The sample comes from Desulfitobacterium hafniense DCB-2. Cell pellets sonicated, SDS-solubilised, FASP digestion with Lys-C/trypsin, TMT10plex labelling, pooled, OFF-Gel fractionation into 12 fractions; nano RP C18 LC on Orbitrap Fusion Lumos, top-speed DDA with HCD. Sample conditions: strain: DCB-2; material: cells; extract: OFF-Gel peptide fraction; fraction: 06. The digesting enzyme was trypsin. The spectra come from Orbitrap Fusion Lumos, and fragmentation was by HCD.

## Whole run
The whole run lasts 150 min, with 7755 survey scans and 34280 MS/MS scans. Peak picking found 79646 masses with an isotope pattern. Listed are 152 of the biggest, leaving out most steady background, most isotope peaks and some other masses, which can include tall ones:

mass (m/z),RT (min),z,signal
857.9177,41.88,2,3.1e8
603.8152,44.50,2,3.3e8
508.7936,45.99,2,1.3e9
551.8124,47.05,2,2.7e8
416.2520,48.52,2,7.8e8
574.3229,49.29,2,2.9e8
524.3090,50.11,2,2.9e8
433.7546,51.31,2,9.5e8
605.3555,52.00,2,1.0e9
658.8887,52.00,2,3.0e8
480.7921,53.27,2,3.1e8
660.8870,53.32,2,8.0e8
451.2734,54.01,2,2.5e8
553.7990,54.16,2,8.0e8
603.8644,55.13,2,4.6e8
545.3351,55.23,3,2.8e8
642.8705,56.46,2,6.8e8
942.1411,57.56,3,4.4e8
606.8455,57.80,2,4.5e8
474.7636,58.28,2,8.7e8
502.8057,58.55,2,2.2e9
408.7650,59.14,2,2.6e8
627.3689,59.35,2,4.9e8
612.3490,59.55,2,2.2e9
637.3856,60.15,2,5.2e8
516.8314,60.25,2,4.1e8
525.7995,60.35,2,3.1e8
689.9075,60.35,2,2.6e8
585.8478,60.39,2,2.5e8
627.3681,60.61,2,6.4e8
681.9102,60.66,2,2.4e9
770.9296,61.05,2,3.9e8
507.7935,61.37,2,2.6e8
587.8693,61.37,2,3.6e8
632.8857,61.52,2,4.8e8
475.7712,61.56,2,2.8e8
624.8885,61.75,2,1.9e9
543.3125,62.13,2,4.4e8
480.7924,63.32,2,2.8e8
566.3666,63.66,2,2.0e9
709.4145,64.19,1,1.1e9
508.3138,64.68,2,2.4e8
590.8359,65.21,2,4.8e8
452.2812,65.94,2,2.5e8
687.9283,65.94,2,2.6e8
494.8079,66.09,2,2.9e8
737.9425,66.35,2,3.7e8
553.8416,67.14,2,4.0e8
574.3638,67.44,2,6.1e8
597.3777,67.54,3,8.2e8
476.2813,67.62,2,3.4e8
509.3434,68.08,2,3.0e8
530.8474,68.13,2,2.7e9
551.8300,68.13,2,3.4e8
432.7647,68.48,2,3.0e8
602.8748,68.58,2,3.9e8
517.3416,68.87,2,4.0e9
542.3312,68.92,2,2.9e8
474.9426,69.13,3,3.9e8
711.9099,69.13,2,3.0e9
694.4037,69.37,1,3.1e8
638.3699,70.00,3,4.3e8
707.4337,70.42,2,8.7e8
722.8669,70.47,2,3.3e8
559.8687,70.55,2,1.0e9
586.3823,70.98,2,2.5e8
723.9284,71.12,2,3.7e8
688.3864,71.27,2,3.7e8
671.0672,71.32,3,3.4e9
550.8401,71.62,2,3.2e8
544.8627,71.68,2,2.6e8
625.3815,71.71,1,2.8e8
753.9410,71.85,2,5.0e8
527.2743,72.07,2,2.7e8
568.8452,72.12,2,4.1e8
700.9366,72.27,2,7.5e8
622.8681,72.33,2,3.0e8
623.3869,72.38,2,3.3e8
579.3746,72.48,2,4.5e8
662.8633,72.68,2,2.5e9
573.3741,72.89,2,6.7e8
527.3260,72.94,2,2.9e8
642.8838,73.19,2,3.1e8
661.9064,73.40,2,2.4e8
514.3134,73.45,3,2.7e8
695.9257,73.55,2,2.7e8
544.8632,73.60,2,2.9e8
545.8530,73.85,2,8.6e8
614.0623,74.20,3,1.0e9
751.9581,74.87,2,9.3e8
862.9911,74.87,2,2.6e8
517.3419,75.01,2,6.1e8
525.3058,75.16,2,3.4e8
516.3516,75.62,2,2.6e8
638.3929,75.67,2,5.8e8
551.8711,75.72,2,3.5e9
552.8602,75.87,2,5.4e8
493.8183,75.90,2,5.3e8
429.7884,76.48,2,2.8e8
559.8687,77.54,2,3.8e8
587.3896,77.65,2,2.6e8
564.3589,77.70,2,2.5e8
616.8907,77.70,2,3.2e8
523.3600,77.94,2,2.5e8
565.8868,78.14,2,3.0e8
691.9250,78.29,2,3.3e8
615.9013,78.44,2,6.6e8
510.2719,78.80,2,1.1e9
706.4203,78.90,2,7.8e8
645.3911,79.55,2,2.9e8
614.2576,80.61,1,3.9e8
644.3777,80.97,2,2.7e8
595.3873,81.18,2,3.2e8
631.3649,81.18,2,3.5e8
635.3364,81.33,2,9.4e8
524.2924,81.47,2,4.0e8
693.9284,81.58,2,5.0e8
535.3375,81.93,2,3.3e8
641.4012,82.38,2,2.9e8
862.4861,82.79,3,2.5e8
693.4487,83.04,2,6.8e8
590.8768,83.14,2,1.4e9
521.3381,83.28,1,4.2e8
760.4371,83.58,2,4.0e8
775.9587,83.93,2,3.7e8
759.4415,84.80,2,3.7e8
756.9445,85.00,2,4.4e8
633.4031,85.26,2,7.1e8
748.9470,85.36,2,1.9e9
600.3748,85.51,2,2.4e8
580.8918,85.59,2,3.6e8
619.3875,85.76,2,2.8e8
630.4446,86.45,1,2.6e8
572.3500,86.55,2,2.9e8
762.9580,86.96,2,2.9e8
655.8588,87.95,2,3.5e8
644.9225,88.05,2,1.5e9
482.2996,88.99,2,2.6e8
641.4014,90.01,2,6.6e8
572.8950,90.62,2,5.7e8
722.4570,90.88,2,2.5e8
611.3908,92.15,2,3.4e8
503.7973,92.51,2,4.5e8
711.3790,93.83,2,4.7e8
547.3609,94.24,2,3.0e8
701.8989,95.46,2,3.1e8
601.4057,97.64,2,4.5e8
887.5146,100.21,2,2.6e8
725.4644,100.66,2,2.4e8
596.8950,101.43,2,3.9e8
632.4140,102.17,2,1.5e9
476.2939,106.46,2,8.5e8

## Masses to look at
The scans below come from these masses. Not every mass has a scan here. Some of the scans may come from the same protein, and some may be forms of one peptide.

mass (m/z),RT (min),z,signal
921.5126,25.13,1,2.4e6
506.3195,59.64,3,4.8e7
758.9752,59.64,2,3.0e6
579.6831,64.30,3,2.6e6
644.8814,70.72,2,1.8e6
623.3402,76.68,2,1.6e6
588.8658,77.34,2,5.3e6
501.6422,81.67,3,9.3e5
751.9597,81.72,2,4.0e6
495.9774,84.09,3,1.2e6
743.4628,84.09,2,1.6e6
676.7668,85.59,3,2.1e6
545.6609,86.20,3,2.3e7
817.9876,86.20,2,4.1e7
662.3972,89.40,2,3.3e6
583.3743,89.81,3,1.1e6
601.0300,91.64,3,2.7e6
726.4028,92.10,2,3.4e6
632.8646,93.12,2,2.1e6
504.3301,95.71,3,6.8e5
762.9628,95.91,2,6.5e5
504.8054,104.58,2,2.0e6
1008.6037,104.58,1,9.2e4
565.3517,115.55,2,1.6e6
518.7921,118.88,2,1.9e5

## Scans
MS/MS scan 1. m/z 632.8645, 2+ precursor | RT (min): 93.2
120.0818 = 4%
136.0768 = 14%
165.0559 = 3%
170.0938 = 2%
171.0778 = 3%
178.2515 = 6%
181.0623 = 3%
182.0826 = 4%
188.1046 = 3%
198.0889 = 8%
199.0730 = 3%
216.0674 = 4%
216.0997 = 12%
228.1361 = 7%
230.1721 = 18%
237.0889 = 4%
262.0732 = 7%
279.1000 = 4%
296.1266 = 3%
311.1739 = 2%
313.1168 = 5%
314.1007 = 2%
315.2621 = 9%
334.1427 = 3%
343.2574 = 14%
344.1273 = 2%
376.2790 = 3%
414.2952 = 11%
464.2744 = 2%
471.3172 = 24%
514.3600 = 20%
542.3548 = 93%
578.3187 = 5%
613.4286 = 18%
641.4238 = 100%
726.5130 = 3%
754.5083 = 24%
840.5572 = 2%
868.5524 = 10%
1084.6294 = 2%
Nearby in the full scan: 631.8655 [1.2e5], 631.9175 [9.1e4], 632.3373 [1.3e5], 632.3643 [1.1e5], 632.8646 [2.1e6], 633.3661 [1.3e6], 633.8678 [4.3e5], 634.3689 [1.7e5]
Annotated peaks:
182.0826: y1 +Y
296.1266: y2 +N
343.2574: b1 +[+229.1629]-I
414.2952: b2 +A
471.3172: b3 +G
542.3548: b4 +A
641.4238: b5 +V
754.5083: b6 +I
868.5524: b7 +N
279.1000: y2-17
315.2621: a1
514.3600: a4
613.4286: a5
726.5130: a6
840.5572: a7
188.1046: int. NT-28
198.0889: int. NT-18
216.0997: int. NT
228.1361: int. IN
136.0768: Y immonium
230.1721: cleaved tag
Candidate: [+229.1629]-IAGAVINTNY
Chance of being right: 99%
Other possibilities: none in contention

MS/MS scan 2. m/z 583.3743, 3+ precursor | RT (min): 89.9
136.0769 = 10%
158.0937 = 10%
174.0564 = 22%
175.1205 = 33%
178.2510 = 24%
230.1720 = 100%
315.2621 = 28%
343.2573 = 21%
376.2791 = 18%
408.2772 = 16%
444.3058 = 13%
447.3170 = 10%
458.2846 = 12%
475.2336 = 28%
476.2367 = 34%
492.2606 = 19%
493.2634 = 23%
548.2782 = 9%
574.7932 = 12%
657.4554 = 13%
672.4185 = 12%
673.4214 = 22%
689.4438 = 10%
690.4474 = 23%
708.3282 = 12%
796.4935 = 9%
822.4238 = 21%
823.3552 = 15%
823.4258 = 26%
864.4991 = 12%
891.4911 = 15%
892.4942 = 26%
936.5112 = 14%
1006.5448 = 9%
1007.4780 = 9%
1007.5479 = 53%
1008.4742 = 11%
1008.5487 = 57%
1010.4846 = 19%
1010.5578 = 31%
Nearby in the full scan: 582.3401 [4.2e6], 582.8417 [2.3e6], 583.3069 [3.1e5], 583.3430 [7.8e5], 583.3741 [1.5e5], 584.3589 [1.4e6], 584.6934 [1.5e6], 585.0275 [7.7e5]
Annotated peaks:
376.2791: y1 +K[+229.1629]
447.3170: y2 +A
657.4554: y4 +PL
408.2772: b3^2 +[+229.1629]-K[+229.1629]ID
458.2846: y6-18^2
230.1720: cleaved tag
Candidate: [+229.1629]-K[+229.1629]IDFEPLAK[+229.1629]
Chance of being right: 90%
Other possibilities: none in contention

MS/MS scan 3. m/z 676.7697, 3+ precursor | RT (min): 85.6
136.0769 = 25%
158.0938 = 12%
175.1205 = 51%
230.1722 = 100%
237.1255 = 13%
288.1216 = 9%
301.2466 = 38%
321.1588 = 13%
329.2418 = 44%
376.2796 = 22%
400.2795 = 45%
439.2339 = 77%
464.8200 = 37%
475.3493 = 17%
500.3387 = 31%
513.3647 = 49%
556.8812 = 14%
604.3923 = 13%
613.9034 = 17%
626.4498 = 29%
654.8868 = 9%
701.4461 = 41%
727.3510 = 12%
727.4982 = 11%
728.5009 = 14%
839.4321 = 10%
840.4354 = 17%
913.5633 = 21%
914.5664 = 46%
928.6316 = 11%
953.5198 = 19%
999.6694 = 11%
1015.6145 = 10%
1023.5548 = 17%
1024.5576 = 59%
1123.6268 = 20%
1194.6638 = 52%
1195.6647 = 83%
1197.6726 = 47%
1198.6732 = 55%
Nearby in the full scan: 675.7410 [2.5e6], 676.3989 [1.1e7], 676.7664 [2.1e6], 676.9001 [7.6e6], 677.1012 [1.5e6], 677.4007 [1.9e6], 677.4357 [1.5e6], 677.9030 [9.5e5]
Annotated peaks:
376.2796: y1 +K[+229.1629]
475.3493: y2 +V
604.3923: y3 +E
701.4461: y4 +P
928.6316: b4
464.8200: b4^2
999.6694: b5 +A
500.3387: b5^2
556.8812: b6^2 +L
613.9034: b7^2 +N
230.1722: cleaved tag
Candidate: [+229.1629]-K[+229.1629]LVEALNTPEVK[+229.1629]
Chance of being right: 99%
Other possibilities: none in contention

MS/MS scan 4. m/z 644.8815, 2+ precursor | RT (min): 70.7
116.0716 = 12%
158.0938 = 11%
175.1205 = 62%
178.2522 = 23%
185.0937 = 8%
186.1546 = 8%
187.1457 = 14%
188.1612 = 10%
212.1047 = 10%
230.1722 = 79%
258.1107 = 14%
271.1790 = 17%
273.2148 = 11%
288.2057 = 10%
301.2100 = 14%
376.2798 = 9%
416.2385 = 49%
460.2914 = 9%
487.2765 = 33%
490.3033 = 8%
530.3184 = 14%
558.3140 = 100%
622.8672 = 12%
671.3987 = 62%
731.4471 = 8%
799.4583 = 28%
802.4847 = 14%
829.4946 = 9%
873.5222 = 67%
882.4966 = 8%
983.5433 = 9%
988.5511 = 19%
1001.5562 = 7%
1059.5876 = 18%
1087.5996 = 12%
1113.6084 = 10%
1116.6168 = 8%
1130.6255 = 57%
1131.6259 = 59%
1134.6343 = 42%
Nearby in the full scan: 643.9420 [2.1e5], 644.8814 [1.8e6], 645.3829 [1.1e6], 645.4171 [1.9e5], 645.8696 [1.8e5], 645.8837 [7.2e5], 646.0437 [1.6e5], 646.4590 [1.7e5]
Annotated peaks:
175.1205: y1 +R
288.2057: y2 +L
490.3033: y4 +TT
731.4471: y6 +IQ
802.4847: y7 +A
873.5222: y8 +A
988.5511: y9 +D
301.2100: b1 +[+229.1629]-A
416.2385: b2 +D
487.2765: b3 +A
558.3140: b4 +A
671.3987: b5 +I
799.4583: b6 +Q
1001.5562: b8 +TT
158.0938: y1-17
271.1790: y2-17
882.4966: b7-18
983.5433: b8-18
273.2148: a1
530.3184: a4
258.1107: int. DAA
230.1722: cleaved tag
Candidate: [+229.1629]-ADAAIQTTLR
Chance of being right: 99%
Other possibilities: none in contention

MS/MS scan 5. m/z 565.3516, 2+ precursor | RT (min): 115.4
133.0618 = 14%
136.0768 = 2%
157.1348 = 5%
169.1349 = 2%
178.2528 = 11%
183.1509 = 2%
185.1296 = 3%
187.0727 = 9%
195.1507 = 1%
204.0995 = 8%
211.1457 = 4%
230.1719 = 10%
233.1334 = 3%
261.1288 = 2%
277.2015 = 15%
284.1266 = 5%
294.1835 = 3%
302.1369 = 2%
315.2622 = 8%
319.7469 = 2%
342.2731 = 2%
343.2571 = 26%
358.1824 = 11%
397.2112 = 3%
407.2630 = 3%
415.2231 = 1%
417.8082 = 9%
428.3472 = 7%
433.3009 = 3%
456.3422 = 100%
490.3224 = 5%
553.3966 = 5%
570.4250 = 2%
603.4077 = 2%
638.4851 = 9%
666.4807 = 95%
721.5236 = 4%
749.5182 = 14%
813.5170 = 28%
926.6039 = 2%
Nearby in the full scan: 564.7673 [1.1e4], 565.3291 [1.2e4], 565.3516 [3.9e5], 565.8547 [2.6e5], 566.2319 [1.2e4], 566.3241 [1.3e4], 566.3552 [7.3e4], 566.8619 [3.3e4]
Annotated peaks:
133.0618: y1 +N
204.0995: y2 +A
343.2571: b1 +[+229.1629]-L
456.3422: b2 +I
553.3966: b3 +P
666.4807: b4 +L
813.5170: b5 +M[+15.9949]
926.6039: b6 +I
187.0727: y2-17
749.5182: b5-64
315.2622: a1
428.3472: a2
638.4851: a4
157.1348: int. IA-28
183.1509: int. IP-28
185.1296: int. IA
211.1457: int. IP
233.1334: int. LM[+15.9949]-28
261.1288: int. LM[+15.9949]
358.1824: int. PLM[+15.9949]
230.1719: cleaved tag
Candidate: [+229.1629]-LIPLM[+15.9949]IAN
Chance of being right: 99%
Other possibilities: none in contention

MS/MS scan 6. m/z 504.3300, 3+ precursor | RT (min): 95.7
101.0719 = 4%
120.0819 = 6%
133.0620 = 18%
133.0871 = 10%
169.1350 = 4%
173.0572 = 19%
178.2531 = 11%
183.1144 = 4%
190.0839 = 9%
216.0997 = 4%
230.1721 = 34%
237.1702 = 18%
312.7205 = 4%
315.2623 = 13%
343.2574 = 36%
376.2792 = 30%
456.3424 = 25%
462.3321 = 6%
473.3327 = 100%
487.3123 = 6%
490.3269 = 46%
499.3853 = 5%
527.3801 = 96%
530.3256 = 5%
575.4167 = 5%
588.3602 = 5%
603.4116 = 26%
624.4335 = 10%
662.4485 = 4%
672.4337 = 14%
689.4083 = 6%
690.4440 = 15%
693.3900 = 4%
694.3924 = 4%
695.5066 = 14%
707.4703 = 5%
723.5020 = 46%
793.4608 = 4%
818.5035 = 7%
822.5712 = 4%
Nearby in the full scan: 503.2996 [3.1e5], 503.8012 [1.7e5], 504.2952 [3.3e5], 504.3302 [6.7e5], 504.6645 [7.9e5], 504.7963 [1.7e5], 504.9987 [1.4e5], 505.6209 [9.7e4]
Annotated peaks:
376.2792: y1 +K[+229.1629]
473.3327: y2 +P
237.1702: y2^2
588.3602: y3 +D
689.4083: y4 +T
343.2574: b1 +[+229.1629]-L
456.3424: b2 +L
527.3801: b3 +A
624.4335: b4 +P
723.5020: b5 +V
822.5712: b6 +V
315.2623: a1
499.3853: a3
695.5066: a5
230.1721: cleaved tag
Candidate: [+229.1629]-LLAPVVTDPK[+229.1629]
Chance of being right: 80%
Other possibilities: [+229.1629]-LIAPVVTDPK[+229.1629], probability 20%

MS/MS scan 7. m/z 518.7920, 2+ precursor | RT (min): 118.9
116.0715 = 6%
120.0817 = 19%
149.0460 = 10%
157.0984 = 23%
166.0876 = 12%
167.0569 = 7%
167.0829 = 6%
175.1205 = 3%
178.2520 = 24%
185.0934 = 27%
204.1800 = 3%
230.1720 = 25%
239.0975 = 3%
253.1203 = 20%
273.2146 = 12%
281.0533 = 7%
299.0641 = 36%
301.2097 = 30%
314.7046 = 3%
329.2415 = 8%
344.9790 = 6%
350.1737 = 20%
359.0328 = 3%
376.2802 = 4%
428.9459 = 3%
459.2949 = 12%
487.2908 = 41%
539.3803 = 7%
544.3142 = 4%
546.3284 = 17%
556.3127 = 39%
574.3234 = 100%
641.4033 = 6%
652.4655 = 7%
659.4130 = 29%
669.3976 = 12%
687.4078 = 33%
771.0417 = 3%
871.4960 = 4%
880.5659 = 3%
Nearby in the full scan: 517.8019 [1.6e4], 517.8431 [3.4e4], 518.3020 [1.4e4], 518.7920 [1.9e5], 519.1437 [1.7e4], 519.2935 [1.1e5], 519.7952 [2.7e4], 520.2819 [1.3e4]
Annotated peaks:
166.0876: y1 +F
253.1203: y2 +S
350.1737: y3 +P
301.2097: b1 +[+229.1629]-A
487.2908: b2 +W
574.3234: b3 +S
687.4078: b4 +L
871.4960: b6 +PS
556.3127: b3-18
669.3976: b4-18
273.2146: a1
459.2949: a2
546.3284: a3
659.4130: a4
157.0984: int. PS-28
167.0829: int. PS-18
185.0934: int. PS
120.0817: F immonium
230.1720: cleaved tag
Candidate: [+229.1629]-AWSLPSF
Chance of being right: 99%
Other possibilities: none in contention

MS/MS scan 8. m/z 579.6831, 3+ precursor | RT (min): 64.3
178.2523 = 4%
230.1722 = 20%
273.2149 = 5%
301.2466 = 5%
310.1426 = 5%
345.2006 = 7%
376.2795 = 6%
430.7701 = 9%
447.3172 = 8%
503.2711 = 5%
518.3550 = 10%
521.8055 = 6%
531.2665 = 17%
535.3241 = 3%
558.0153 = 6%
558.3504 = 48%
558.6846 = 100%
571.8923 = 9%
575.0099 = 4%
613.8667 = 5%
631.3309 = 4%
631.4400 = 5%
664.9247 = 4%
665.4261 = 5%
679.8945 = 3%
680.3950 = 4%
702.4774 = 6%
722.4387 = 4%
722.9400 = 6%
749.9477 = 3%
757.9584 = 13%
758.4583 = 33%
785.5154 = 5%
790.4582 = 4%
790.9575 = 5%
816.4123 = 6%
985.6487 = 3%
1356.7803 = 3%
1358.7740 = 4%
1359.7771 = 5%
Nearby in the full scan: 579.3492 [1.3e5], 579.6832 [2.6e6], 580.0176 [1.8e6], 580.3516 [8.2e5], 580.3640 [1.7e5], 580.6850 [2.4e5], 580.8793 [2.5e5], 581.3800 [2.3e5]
Annotated peaks:
376.2795: y1 +K[+229.1629]
447.3172: y2 +A
518.3550: y3 +A
631.4400: y4 +L
702.4774: y5 +A
345.2006: b1 +[+229.1629]-D
531.2665: b3 +AD
785.5154: y6-64
503.2711: a3
558.3504: precursor-64^3
230.1722: cleaved tag
Candidate: [+229.1629]-DADK[+229.1629]M[+15.9949]ALAAK[+229.1629]
Chance of being right: 99%
Other possibilities: none in contention

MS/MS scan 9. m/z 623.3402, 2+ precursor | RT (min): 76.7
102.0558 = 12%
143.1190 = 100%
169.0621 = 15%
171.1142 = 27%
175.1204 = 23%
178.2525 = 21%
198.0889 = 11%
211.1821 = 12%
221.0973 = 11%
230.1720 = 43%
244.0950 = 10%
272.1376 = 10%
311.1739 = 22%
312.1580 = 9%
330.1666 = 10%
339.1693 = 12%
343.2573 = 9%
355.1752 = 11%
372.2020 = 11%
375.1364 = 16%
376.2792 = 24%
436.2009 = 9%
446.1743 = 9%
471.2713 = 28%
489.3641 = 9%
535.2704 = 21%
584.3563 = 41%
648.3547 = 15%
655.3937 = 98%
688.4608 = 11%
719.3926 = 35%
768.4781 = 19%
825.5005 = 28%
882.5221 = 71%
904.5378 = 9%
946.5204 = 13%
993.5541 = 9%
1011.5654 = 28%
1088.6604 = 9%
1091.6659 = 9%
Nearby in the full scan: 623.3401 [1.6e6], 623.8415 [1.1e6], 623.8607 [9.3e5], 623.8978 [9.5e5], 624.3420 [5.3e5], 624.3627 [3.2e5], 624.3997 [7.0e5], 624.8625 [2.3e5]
Annotated peaks:
175.1204: y1 +R
436.2009: y3 +M[+15.9949]N
535.2704: y4 +V
648.3547: y5 +L
719.3926: y6 +A
946.5204: y9 +GGI
171.1142: b2 +GL
272.1376: y2-17
372.2020: y3-64
471.2713: y4-64
584.3563: y5-64
655.3937: y6-64
768.4781: y7-64
825.5005: y8-64
882.5221: y9-64
1011.5654: y10-64
339.1693: b4-18
143.1190: a2
244.0950: int. EGG
102.0558: E immonium
Candidate: GLEGGIALVM[+15.9949]NR
Chance of being right: 99%
Other possibilities: none in contention

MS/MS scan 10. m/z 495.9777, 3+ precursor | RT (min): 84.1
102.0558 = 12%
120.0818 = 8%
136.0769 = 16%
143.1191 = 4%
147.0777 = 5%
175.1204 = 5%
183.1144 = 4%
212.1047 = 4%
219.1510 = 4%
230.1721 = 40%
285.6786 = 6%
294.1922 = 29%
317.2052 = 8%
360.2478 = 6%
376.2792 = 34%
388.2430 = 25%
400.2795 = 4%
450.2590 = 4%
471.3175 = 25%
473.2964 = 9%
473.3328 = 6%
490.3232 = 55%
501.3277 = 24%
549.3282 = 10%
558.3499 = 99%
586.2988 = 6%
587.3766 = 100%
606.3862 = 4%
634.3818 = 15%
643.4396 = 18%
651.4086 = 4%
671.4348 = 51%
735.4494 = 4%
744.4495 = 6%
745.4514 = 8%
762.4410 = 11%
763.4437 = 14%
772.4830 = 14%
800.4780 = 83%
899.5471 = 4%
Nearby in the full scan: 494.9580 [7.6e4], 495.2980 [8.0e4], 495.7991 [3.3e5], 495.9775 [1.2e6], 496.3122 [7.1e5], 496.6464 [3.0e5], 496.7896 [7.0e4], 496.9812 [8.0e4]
Annotated peaks:
376.2792: y1 +K[+229.1629]
490.3232: y2 +N
587.3766: y3 +P
294.1922: y3^2
317.2052: b1 +[+229.1629]-S
388.2430: b2 +A
501.3277: b3 +I
558.3499: b4 +G
671.4348: b5 +I
800.4780: b6 +E
899.5471: b7 +V
473.2964: y2-17
285.6786: y3-17^2
360.2478: a2
473.3328: a3
643.4396: a5
772.4830: a6
212.1047: int. PN
102.0558: E immonium
230.1721: cleaved tag
Candidate: [+229.1629]-SAIGIEVPNK[+229.1629]
Chance of being right: 99%
Other possibilities: none in contention

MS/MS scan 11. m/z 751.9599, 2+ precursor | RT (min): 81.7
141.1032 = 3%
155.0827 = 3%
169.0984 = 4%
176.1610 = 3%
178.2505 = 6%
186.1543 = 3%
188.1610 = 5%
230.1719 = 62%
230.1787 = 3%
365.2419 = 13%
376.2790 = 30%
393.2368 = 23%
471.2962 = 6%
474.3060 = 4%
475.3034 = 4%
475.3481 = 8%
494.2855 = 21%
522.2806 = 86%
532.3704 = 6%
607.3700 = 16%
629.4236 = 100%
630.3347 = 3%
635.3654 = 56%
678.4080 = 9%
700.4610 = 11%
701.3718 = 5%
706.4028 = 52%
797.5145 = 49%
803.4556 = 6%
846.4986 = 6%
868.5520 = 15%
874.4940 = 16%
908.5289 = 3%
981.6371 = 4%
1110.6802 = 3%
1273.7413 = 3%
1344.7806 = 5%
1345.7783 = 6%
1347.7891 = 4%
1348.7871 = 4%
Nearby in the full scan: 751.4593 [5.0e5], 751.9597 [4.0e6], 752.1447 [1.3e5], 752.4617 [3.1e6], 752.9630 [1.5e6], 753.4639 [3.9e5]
Annotated peaks:
376.2790: y1 +K[+229.1629]
475.3481: y2 +V
532.3704: y3 +G
629.4236: y4 +P
700.4610: y5 +A
797.5145: y6 +P
868.5520: y7 +A
981.6371: y8 +L
1110.6802: y9 +E
393.2368: b1 +[+229.1629]-Y
522.2806: b2 +E
635.3654: b3 +L
706.4028: b4 +A
803.4556: b5 +P
874.4940: b6 +A
365.2419: a1
494.2855: a2
607.3700: a3
678.4080: a4
846.4986: a6
141.1032: int. AP-28
155.0827: int. PG
169.0984: int. AP
230.1719: cleaved tag
Candidate: [+229.1629]-YELAPAPGVK[+229.1629]
Chance of being right: 99%
Other possibilities: none in contention

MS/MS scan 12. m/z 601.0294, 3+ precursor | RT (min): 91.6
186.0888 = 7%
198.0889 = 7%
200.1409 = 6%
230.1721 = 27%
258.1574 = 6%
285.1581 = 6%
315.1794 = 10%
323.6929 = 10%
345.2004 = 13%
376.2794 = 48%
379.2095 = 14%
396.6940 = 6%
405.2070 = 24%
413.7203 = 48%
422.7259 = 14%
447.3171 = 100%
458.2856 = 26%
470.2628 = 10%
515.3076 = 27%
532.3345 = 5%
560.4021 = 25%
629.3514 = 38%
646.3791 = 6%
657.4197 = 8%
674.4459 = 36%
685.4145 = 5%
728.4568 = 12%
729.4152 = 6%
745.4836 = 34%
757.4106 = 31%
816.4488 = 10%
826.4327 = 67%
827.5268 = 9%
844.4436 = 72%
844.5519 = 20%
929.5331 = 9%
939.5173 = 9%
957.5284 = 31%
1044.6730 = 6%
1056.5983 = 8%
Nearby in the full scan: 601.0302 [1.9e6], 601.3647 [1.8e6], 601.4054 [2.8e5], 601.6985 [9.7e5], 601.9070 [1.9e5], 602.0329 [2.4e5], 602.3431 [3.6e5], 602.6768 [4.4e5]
Annotated peaks:
376.2794: y1 +K[+229.1629]
447.3171: y2 +A
560.4021: y3 +L
674.4459: y4 +N
745.4836: y5 +A
844.5519: y6 +V
1044.6730: y8 +SI
345.2004: b1 +[+229.1629]-D
458.2856: b2 +I
515.3076: b3 +G
629.3514: b4 +N
757.4106: b5 +Q
844.4436: b6 +S
957.5284: b7 +I
1056.5983: b8 +V
657.4197: y4-17
728.4568: y5-17
827.5268: y6-17
826.4327: b6-18
939.5173: b7-18
729.4152: a5
816.4488: a6
929.5331: a7
186.0888: int. AN
285.1581: int. IGN
230.1721: cleaved tag
Candidate: [+229.1629]-DIGNQSIVANLAK[+229.1629]
Chance of being right: 99%
Other possibilities: none in contention

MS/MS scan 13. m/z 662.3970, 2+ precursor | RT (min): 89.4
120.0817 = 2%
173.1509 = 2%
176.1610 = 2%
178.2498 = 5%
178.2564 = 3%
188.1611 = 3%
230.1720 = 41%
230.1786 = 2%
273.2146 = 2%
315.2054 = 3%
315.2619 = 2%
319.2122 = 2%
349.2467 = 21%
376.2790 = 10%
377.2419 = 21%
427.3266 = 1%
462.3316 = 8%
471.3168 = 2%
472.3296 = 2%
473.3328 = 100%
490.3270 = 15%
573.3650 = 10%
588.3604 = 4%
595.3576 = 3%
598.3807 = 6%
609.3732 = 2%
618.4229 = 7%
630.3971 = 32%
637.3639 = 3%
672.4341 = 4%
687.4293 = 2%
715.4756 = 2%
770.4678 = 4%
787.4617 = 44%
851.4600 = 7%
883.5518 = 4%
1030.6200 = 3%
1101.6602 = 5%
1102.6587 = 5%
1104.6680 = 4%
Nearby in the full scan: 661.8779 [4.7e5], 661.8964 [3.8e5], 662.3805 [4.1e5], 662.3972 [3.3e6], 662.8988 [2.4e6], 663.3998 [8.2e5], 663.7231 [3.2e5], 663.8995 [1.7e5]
Annotated peaks:
376.2790: y1 +K[+229.1629]
473.3328: y2 +P
588.3604: y3 +D
687.4293: y4 +V
377.2419: b1 +[+229.1629]-F
490.3270: b2 +L
637.3639: b3 +M[+15.9949]
851.4600: b5 +VD
770.4678: y5-64
883.5518: y6-64
573.3650: b3-64
672.4341: b4-64
787.4617: b5-64
349.2467: a1
462.3316: a2
609.3732: a3
630.3971: precursor-64^2
120.0817: F immonium
230.1720: cleaved tag
Candidate: [+229.1629]-FLM[+15.9949]VDPK[+229.1629]
Chance of being right: 99%
Other possibilities: none in contention

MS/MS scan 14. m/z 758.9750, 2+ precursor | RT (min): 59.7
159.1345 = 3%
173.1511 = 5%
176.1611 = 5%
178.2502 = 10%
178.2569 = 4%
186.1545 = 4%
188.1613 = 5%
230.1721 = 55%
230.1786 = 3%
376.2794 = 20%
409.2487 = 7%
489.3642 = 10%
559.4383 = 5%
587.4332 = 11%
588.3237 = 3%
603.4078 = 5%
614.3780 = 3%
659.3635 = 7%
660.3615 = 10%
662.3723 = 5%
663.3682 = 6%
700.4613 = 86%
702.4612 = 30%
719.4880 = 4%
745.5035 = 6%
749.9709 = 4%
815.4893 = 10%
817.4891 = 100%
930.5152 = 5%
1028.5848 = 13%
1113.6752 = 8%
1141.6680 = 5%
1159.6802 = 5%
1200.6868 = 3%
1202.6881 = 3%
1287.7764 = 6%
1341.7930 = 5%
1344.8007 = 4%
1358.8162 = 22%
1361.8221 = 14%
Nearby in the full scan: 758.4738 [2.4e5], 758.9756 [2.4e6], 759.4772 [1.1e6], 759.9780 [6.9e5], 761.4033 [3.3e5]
Annotated peaks:
376.2794: y1 +K[+229.1629]
489.3642: y2 +L
603.4078: y3 +N
700.4613: y4 +P
815.4893: y5 +D
930.5152: y6 +D
587.4332: b1 +[+229.1629]-K[+229.1629]
702.4612: b2 +D
817.4891: b3 +D
1028.5848: b5 +PN
1141.6680: b6 +L
559.4383: a1
1113.6752: a6
749.9709: precursor-18^2
230.1721: cleaved tag
Candidate: [+229.1629]-K[+229.1629]DDPNLK[+229.1629]
Chance of being right: 99%
Other possibilities: none in contention

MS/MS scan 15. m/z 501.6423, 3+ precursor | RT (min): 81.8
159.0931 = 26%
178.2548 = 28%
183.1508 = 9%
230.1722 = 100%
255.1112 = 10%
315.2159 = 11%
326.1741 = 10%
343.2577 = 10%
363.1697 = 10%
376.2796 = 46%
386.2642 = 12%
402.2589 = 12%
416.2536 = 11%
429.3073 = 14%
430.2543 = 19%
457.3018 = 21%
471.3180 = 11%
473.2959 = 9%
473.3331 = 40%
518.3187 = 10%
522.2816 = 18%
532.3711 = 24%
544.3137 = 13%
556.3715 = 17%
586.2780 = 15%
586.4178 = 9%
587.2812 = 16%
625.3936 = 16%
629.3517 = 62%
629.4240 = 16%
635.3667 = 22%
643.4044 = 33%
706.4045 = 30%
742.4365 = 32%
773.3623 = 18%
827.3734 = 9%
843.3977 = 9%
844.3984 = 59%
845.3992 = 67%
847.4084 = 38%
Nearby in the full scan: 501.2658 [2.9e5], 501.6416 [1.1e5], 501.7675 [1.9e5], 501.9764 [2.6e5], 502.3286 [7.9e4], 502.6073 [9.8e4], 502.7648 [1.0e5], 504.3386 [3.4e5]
Same neutral mass as scan 11, in a different charge state and at about the same time. Recurring here: scan 11's b2, b3, b4, y1, y3 and y4.
Annotated peaks:
376.2796: y1 +K[+229.1629]
532.3711: y3 +GV
629.4240: y4 +P
315.2159: y4^2
522.2816: b2 +[+229.1629]-YE
635.3667: b3 +L
706.4045: b4 +A
230.1722: cleaved tag
Candidate: [+229.1629]-YELAPAPGVK[+229.1629]
Chance of being right: 99%
Other possibilities: none in contention

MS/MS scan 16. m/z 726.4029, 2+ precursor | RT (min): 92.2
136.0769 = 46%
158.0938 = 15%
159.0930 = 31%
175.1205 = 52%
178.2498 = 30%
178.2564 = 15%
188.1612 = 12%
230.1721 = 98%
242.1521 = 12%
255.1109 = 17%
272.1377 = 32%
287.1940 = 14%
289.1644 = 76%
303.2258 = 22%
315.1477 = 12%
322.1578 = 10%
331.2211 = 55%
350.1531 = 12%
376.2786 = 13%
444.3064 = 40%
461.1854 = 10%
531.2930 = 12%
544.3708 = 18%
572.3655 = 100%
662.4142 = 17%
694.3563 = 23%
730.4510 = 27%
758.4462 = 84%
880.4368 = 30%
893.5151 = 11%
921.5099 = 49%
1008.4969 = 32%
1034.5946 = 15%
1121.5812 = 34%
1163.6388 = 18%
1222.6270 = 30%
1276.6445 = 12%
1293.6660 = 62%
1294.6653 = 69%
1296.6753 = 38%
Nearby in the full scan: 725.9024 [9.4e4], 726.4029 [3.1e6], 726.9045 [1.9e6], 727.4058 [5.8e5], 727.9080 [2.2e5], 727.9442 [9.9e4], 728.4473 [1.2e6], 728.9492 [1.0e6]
Annotated peaks:
175.1205: y1 +R
289.1644: y2 +N
531.2930: y4 +LE
694.3563: y5 +Y
880.4368: y6 +W
1008.4969: y7 +Q
1121.5812: y8 +I
331.2211: b1 +[+229.1629]-T
444.3064: b2 +I
572.3655: b3 +Q
758.4462: b4 +W
921.5099: b5 +Y
1034.5946: b6 +L
1163.6388: b7 +E
158.0938: y1-17
272.1377: y2-17
303.2258: a1
544.3708: a3
730.4510: a4
893.5151: a5
242.1521: int. IQ
315.1477: int. QW
322.1578: int. WY-28
350.1531: int. WY
136.0769: Y immonium
159.0930: W immonium
230.1721: cleaved tag
Candidate: [+229.1629]-TIQWYLENR
Chance of being right: 99%
Other possibilities: none in contention

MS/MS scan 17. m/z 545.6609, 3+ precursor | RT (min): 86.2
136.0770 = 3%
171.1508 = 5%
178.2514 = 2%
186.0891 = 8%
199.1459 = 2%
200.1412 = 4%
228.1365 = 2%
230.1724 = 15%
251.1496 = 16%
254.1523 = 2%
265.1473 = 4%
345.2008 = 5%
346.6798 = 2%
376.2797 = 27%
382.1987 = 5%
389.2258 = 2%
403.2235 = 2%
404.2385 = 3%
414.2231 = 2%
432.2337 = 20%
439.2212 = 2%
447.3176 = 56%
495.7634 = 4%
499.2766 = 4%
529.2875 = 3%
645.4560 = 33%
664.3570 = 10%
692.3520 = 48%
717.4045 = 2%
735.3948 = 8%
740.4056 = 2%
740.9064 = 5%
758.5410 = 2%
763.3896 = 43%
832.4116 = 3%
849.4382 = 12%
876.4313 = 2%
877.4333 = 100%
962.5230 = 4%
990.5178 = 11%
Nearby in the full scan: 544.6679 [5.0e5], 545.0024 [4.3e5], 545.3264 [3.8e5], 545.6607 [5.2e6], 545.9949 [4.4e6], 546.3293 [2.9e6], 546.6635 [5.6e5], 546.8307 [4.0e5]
Annotated peaks:
376.2797: y1 +K[+229.1629]
447.3176: y2 +A
645.4560: y4 +VV
758.5410: y5 +I
345.2008: b1 +[+229.1629]-D
432.2337: b2 +S
529.2875: b3 +P
692.3520: b4 +Y
763.3896: b5 +A
877.4333: b6 +N
990.5178: b7 +I
414.2231: b2-18
404.2385: a2
664.3570: a4
735.3948: a5
849.4382: a6
962.5230: a7
171.1508: int. VV-28
186.0891: int. AN
199.1459: int. VV
200.1412: int. NI-28
228.1365: int. NI
136.0770: Y immonium
230.1724: cleaved tag
Candidate: [+229.1629]-DSPYANIVVAK[+229.1629]
Chance of being right: 99%
Other possibilities: none in contention

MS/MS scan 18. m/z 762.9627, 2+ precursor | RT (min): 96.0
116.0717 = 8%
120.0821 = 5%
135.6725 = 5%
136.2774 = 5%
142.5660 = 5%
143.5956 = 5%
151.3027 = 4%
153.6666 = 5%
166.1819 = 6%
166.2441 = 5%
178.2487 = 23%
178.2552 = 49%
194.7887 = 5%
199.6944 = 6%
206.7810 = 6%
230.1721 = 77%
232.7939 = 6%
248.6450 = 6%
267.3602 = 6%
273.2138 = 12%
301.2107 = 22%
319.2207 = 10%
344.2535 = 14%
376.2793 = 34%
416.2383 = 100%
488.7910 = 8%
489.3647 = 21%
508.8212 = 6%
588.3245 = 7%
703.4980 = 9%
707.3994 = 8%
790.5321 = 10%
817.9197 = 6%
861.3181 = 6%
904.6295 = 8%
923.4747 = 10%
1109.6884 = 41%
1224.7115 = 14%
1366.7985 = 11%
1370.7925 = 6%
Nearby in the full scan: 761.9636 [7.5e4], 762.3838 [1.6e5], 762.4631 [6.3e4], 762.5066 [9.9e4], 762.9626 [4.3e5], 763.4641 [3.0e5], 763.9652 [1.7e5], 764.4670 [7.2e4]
Annotated peaks:
376.2793: y1 +K[+229.1629]
489.3647: y2 +I
703.4980: y4 +TL
790.5321: y5 +S
1109.6884: y8 +ATF
1224.7115: y9 +N[+0.9840]
301.2107: b1 +[+229.1629]-A
416.2383: b2 +N[+0.9840]
588.3245: b4 +AT
923.4747: b7 +FST
273.2138: a1
120.0821: F immonium
230.1721: cleaved tag
Candidate: [+229.1629]-AN[+0.9840]ATFSTLIK[+229.1629]
Chance of being right: 99%
Other possibilities: none in contention

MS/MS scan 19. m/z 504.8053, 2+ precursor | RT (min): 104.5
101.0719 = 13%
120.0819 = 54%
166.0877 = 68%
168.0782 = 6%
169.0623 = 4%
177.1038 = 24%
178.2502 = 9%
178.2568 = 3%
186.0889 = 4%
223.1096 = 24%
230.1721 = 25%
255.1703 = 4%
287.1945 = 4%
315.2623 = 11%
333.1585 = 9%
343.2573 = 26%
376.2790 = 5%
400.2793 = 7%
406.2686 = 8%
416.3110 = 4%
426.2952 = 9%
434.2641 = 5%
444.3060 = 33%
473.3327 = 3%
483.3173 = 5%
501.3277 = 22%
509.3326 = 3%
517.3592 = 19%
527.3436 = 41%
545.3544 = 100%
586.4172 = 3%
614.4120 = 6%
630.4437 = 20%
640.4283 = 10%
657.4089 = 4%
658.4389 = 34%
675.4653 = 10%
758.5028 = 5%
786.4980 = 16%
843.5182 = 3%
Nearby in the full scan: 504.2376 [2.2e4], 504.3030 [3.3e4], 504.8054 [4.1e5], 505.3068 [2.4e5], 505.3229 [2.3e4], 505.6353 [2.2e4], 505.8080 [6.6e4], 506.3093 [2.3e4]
Annotated peaks:
166.0877: y1 +F
223.1096: y2 +G
343.2573: b1 +[+229.1629]-L
444.3060: b2 +T
545.3544: b3 +T
658.4389: b4 +L
786.4980: b5 +Q
843.5182: b6 +G
333.1585: y3-18
426.2952: b2-18
527.3436: b3-18
640.4283: b4-18
315.2623: a1
416.3110: a2
517.3592: a3
630.4437: a4
758.5028: a5
186.0889: int. QG
101.0719: Q immonium
120.0819: F immonium
230.1721: cleaved tag
Candidate: [+229.1629]-LTTLQGF
Chance of being right: 99%
Other possibilities: none in contention

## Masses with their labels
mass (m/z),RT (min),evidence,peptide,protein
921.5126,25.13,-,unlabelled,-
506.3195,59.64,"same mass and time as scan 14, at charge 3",[+229.1629]-K[+229.1629]DDPNLK[+229.1629],Lipoprotein (B8FP12)
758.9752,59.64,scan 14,[+229.1629]-K[+229.1629]DDPNLK[+229.1629],Lipoprotein (B8FP12)
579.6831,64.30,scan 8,[+229.1629]-DADK[+229.1629]M[+15.9949]ALAAK[+229.1629],FAD linked oxidase domain protein (B8FVI6)
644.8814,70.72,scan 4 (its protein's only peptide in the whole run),[+229.1629]-ADAAIQTTLR,DUF401 family protein (B8FYK4) (rests on one peptide)
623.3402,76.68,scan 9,GLEGGIALVM[+15.9949]NR,FAD linked oxidase domain protein (B8FVI6)
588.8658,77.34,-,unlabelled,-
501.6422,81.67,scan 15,[+229.1629]-YELAPAPGVK[+229.1629],Cell divisionFtsK/SpoIIIE (B8FYQ4)
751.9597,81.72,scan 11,[+229.1629]-YELAPAPGVK[+229.1629],Cell divisionFtsK/SpoIIIE (B8FYQ4)
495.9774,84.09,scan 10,[+229.1629]-SAIGIEVPNK[+229.1629],Cell divisionFtsK/SpoIIIE (B8FYQ4)
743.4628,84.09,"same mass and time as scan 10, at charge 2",[+229.1629]-SAIGIEVPNK[+229.1629],Cell divisionFtsK/SpoIIIE (B8FYQ4)
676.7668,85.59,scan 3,[+229.1629]-K[+229.1629]LVEALNTPEVK[+229.1629],Lipoprotein (B8FP12)
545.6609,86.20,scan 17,[+229.1629]-DSPYANIVVAK[+229.1629],Lipoprotein (B8FP12)
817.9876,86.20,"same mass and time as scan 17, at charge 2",[+229.1629]-DSPYANIVVAK[+229.1629],Lipoprotein (B8FP12)
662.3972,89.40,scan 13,[+229.1629]-FLM[+15.9949]VDPK[+229.1629],Cell divisionFtsK/SpoIIIE (B8FYQ4)
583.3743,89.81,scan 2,[+229.1629]-K[+229.1629]IDFEPLAK[+229.1629],Cell divisionFtsK/SpoIIIE (B8FYQ4)
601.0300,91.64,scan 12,[+229.1629]-DIGNQSIVANLAK[+229.1629],Cell divisionFtsK/SpoIIIE (B8FYQ4)
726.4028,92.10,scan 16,[+229.1629]-TIQWYLENR,"dTDP-glucose 4,6-dehydratase (B8FVR9)"
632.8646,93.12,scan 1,[+229.1629]-IAGAVINTNY,Lipoprotein (B8FP12)
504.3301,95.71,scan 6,[+229.1629]-LLAPVVTDPK[+229.1629] (I or L uncertain),Cell divisionFtsK/SpoIIIE (B8FYQ4)
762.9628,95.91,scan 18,[+229.1629]-AN[+0.9840]ATFSTLIK[+229.1629],FAD linked oxidase domain protein (B8FVI6)
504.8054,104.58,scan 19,[+229.1629]-LTTLQGF,Cell divisionFtsK/SpoIIIE (B8FYQ4)
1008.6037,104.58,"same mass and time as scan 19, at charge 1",[+229.1629]-LTTLQGF,Cell divisionFtsK/SpoIIIE (B8FYQ4)
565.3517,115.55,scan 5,[+229.1629]-LIPLM[+15.9949]IAN,"dTDP-glucose 4,6-dehydratase (B8FVR9)"
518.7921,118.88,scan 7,[+229.1629]-AWSLPSF,Cell divisionFtsK/SpoIIIE (B8FYQ4)

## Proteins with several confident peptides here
- Scans 1, 3, 14 and 17: 4 peptides of Lipoprotein (Dhaf_1485, B8FP12). These scans cover residues 206-215, 234-244 and 248-266 of its 281 residues.
- Scans 2, 6, 7, 10, 11, 12, 13, 15 and 19: 8 peptides of Cell divisionFtsK/SpoIIIE (Dhaf_2954, B8FYQ4). These scans cover residues 172-178, 300-308, 395-401, 447-456, 486-495, 525-537, 573-579 and 592-601 of its 874 residues.
- Scans 5 and 16: 2 peptides of dTDP-glucose 4,6-dehydratase (Dhaf_4468, B8FVR9). These scans cover residues 193-200 and 307-315 of its 337 residues.
- Scans 8, 9 and 18: 3 peptides of FAD linked oxidase domain protein (Dhaf_4383, B8FVI6). These scans cover residues 71-82, 222-231 and 362-371 of its 430 residues.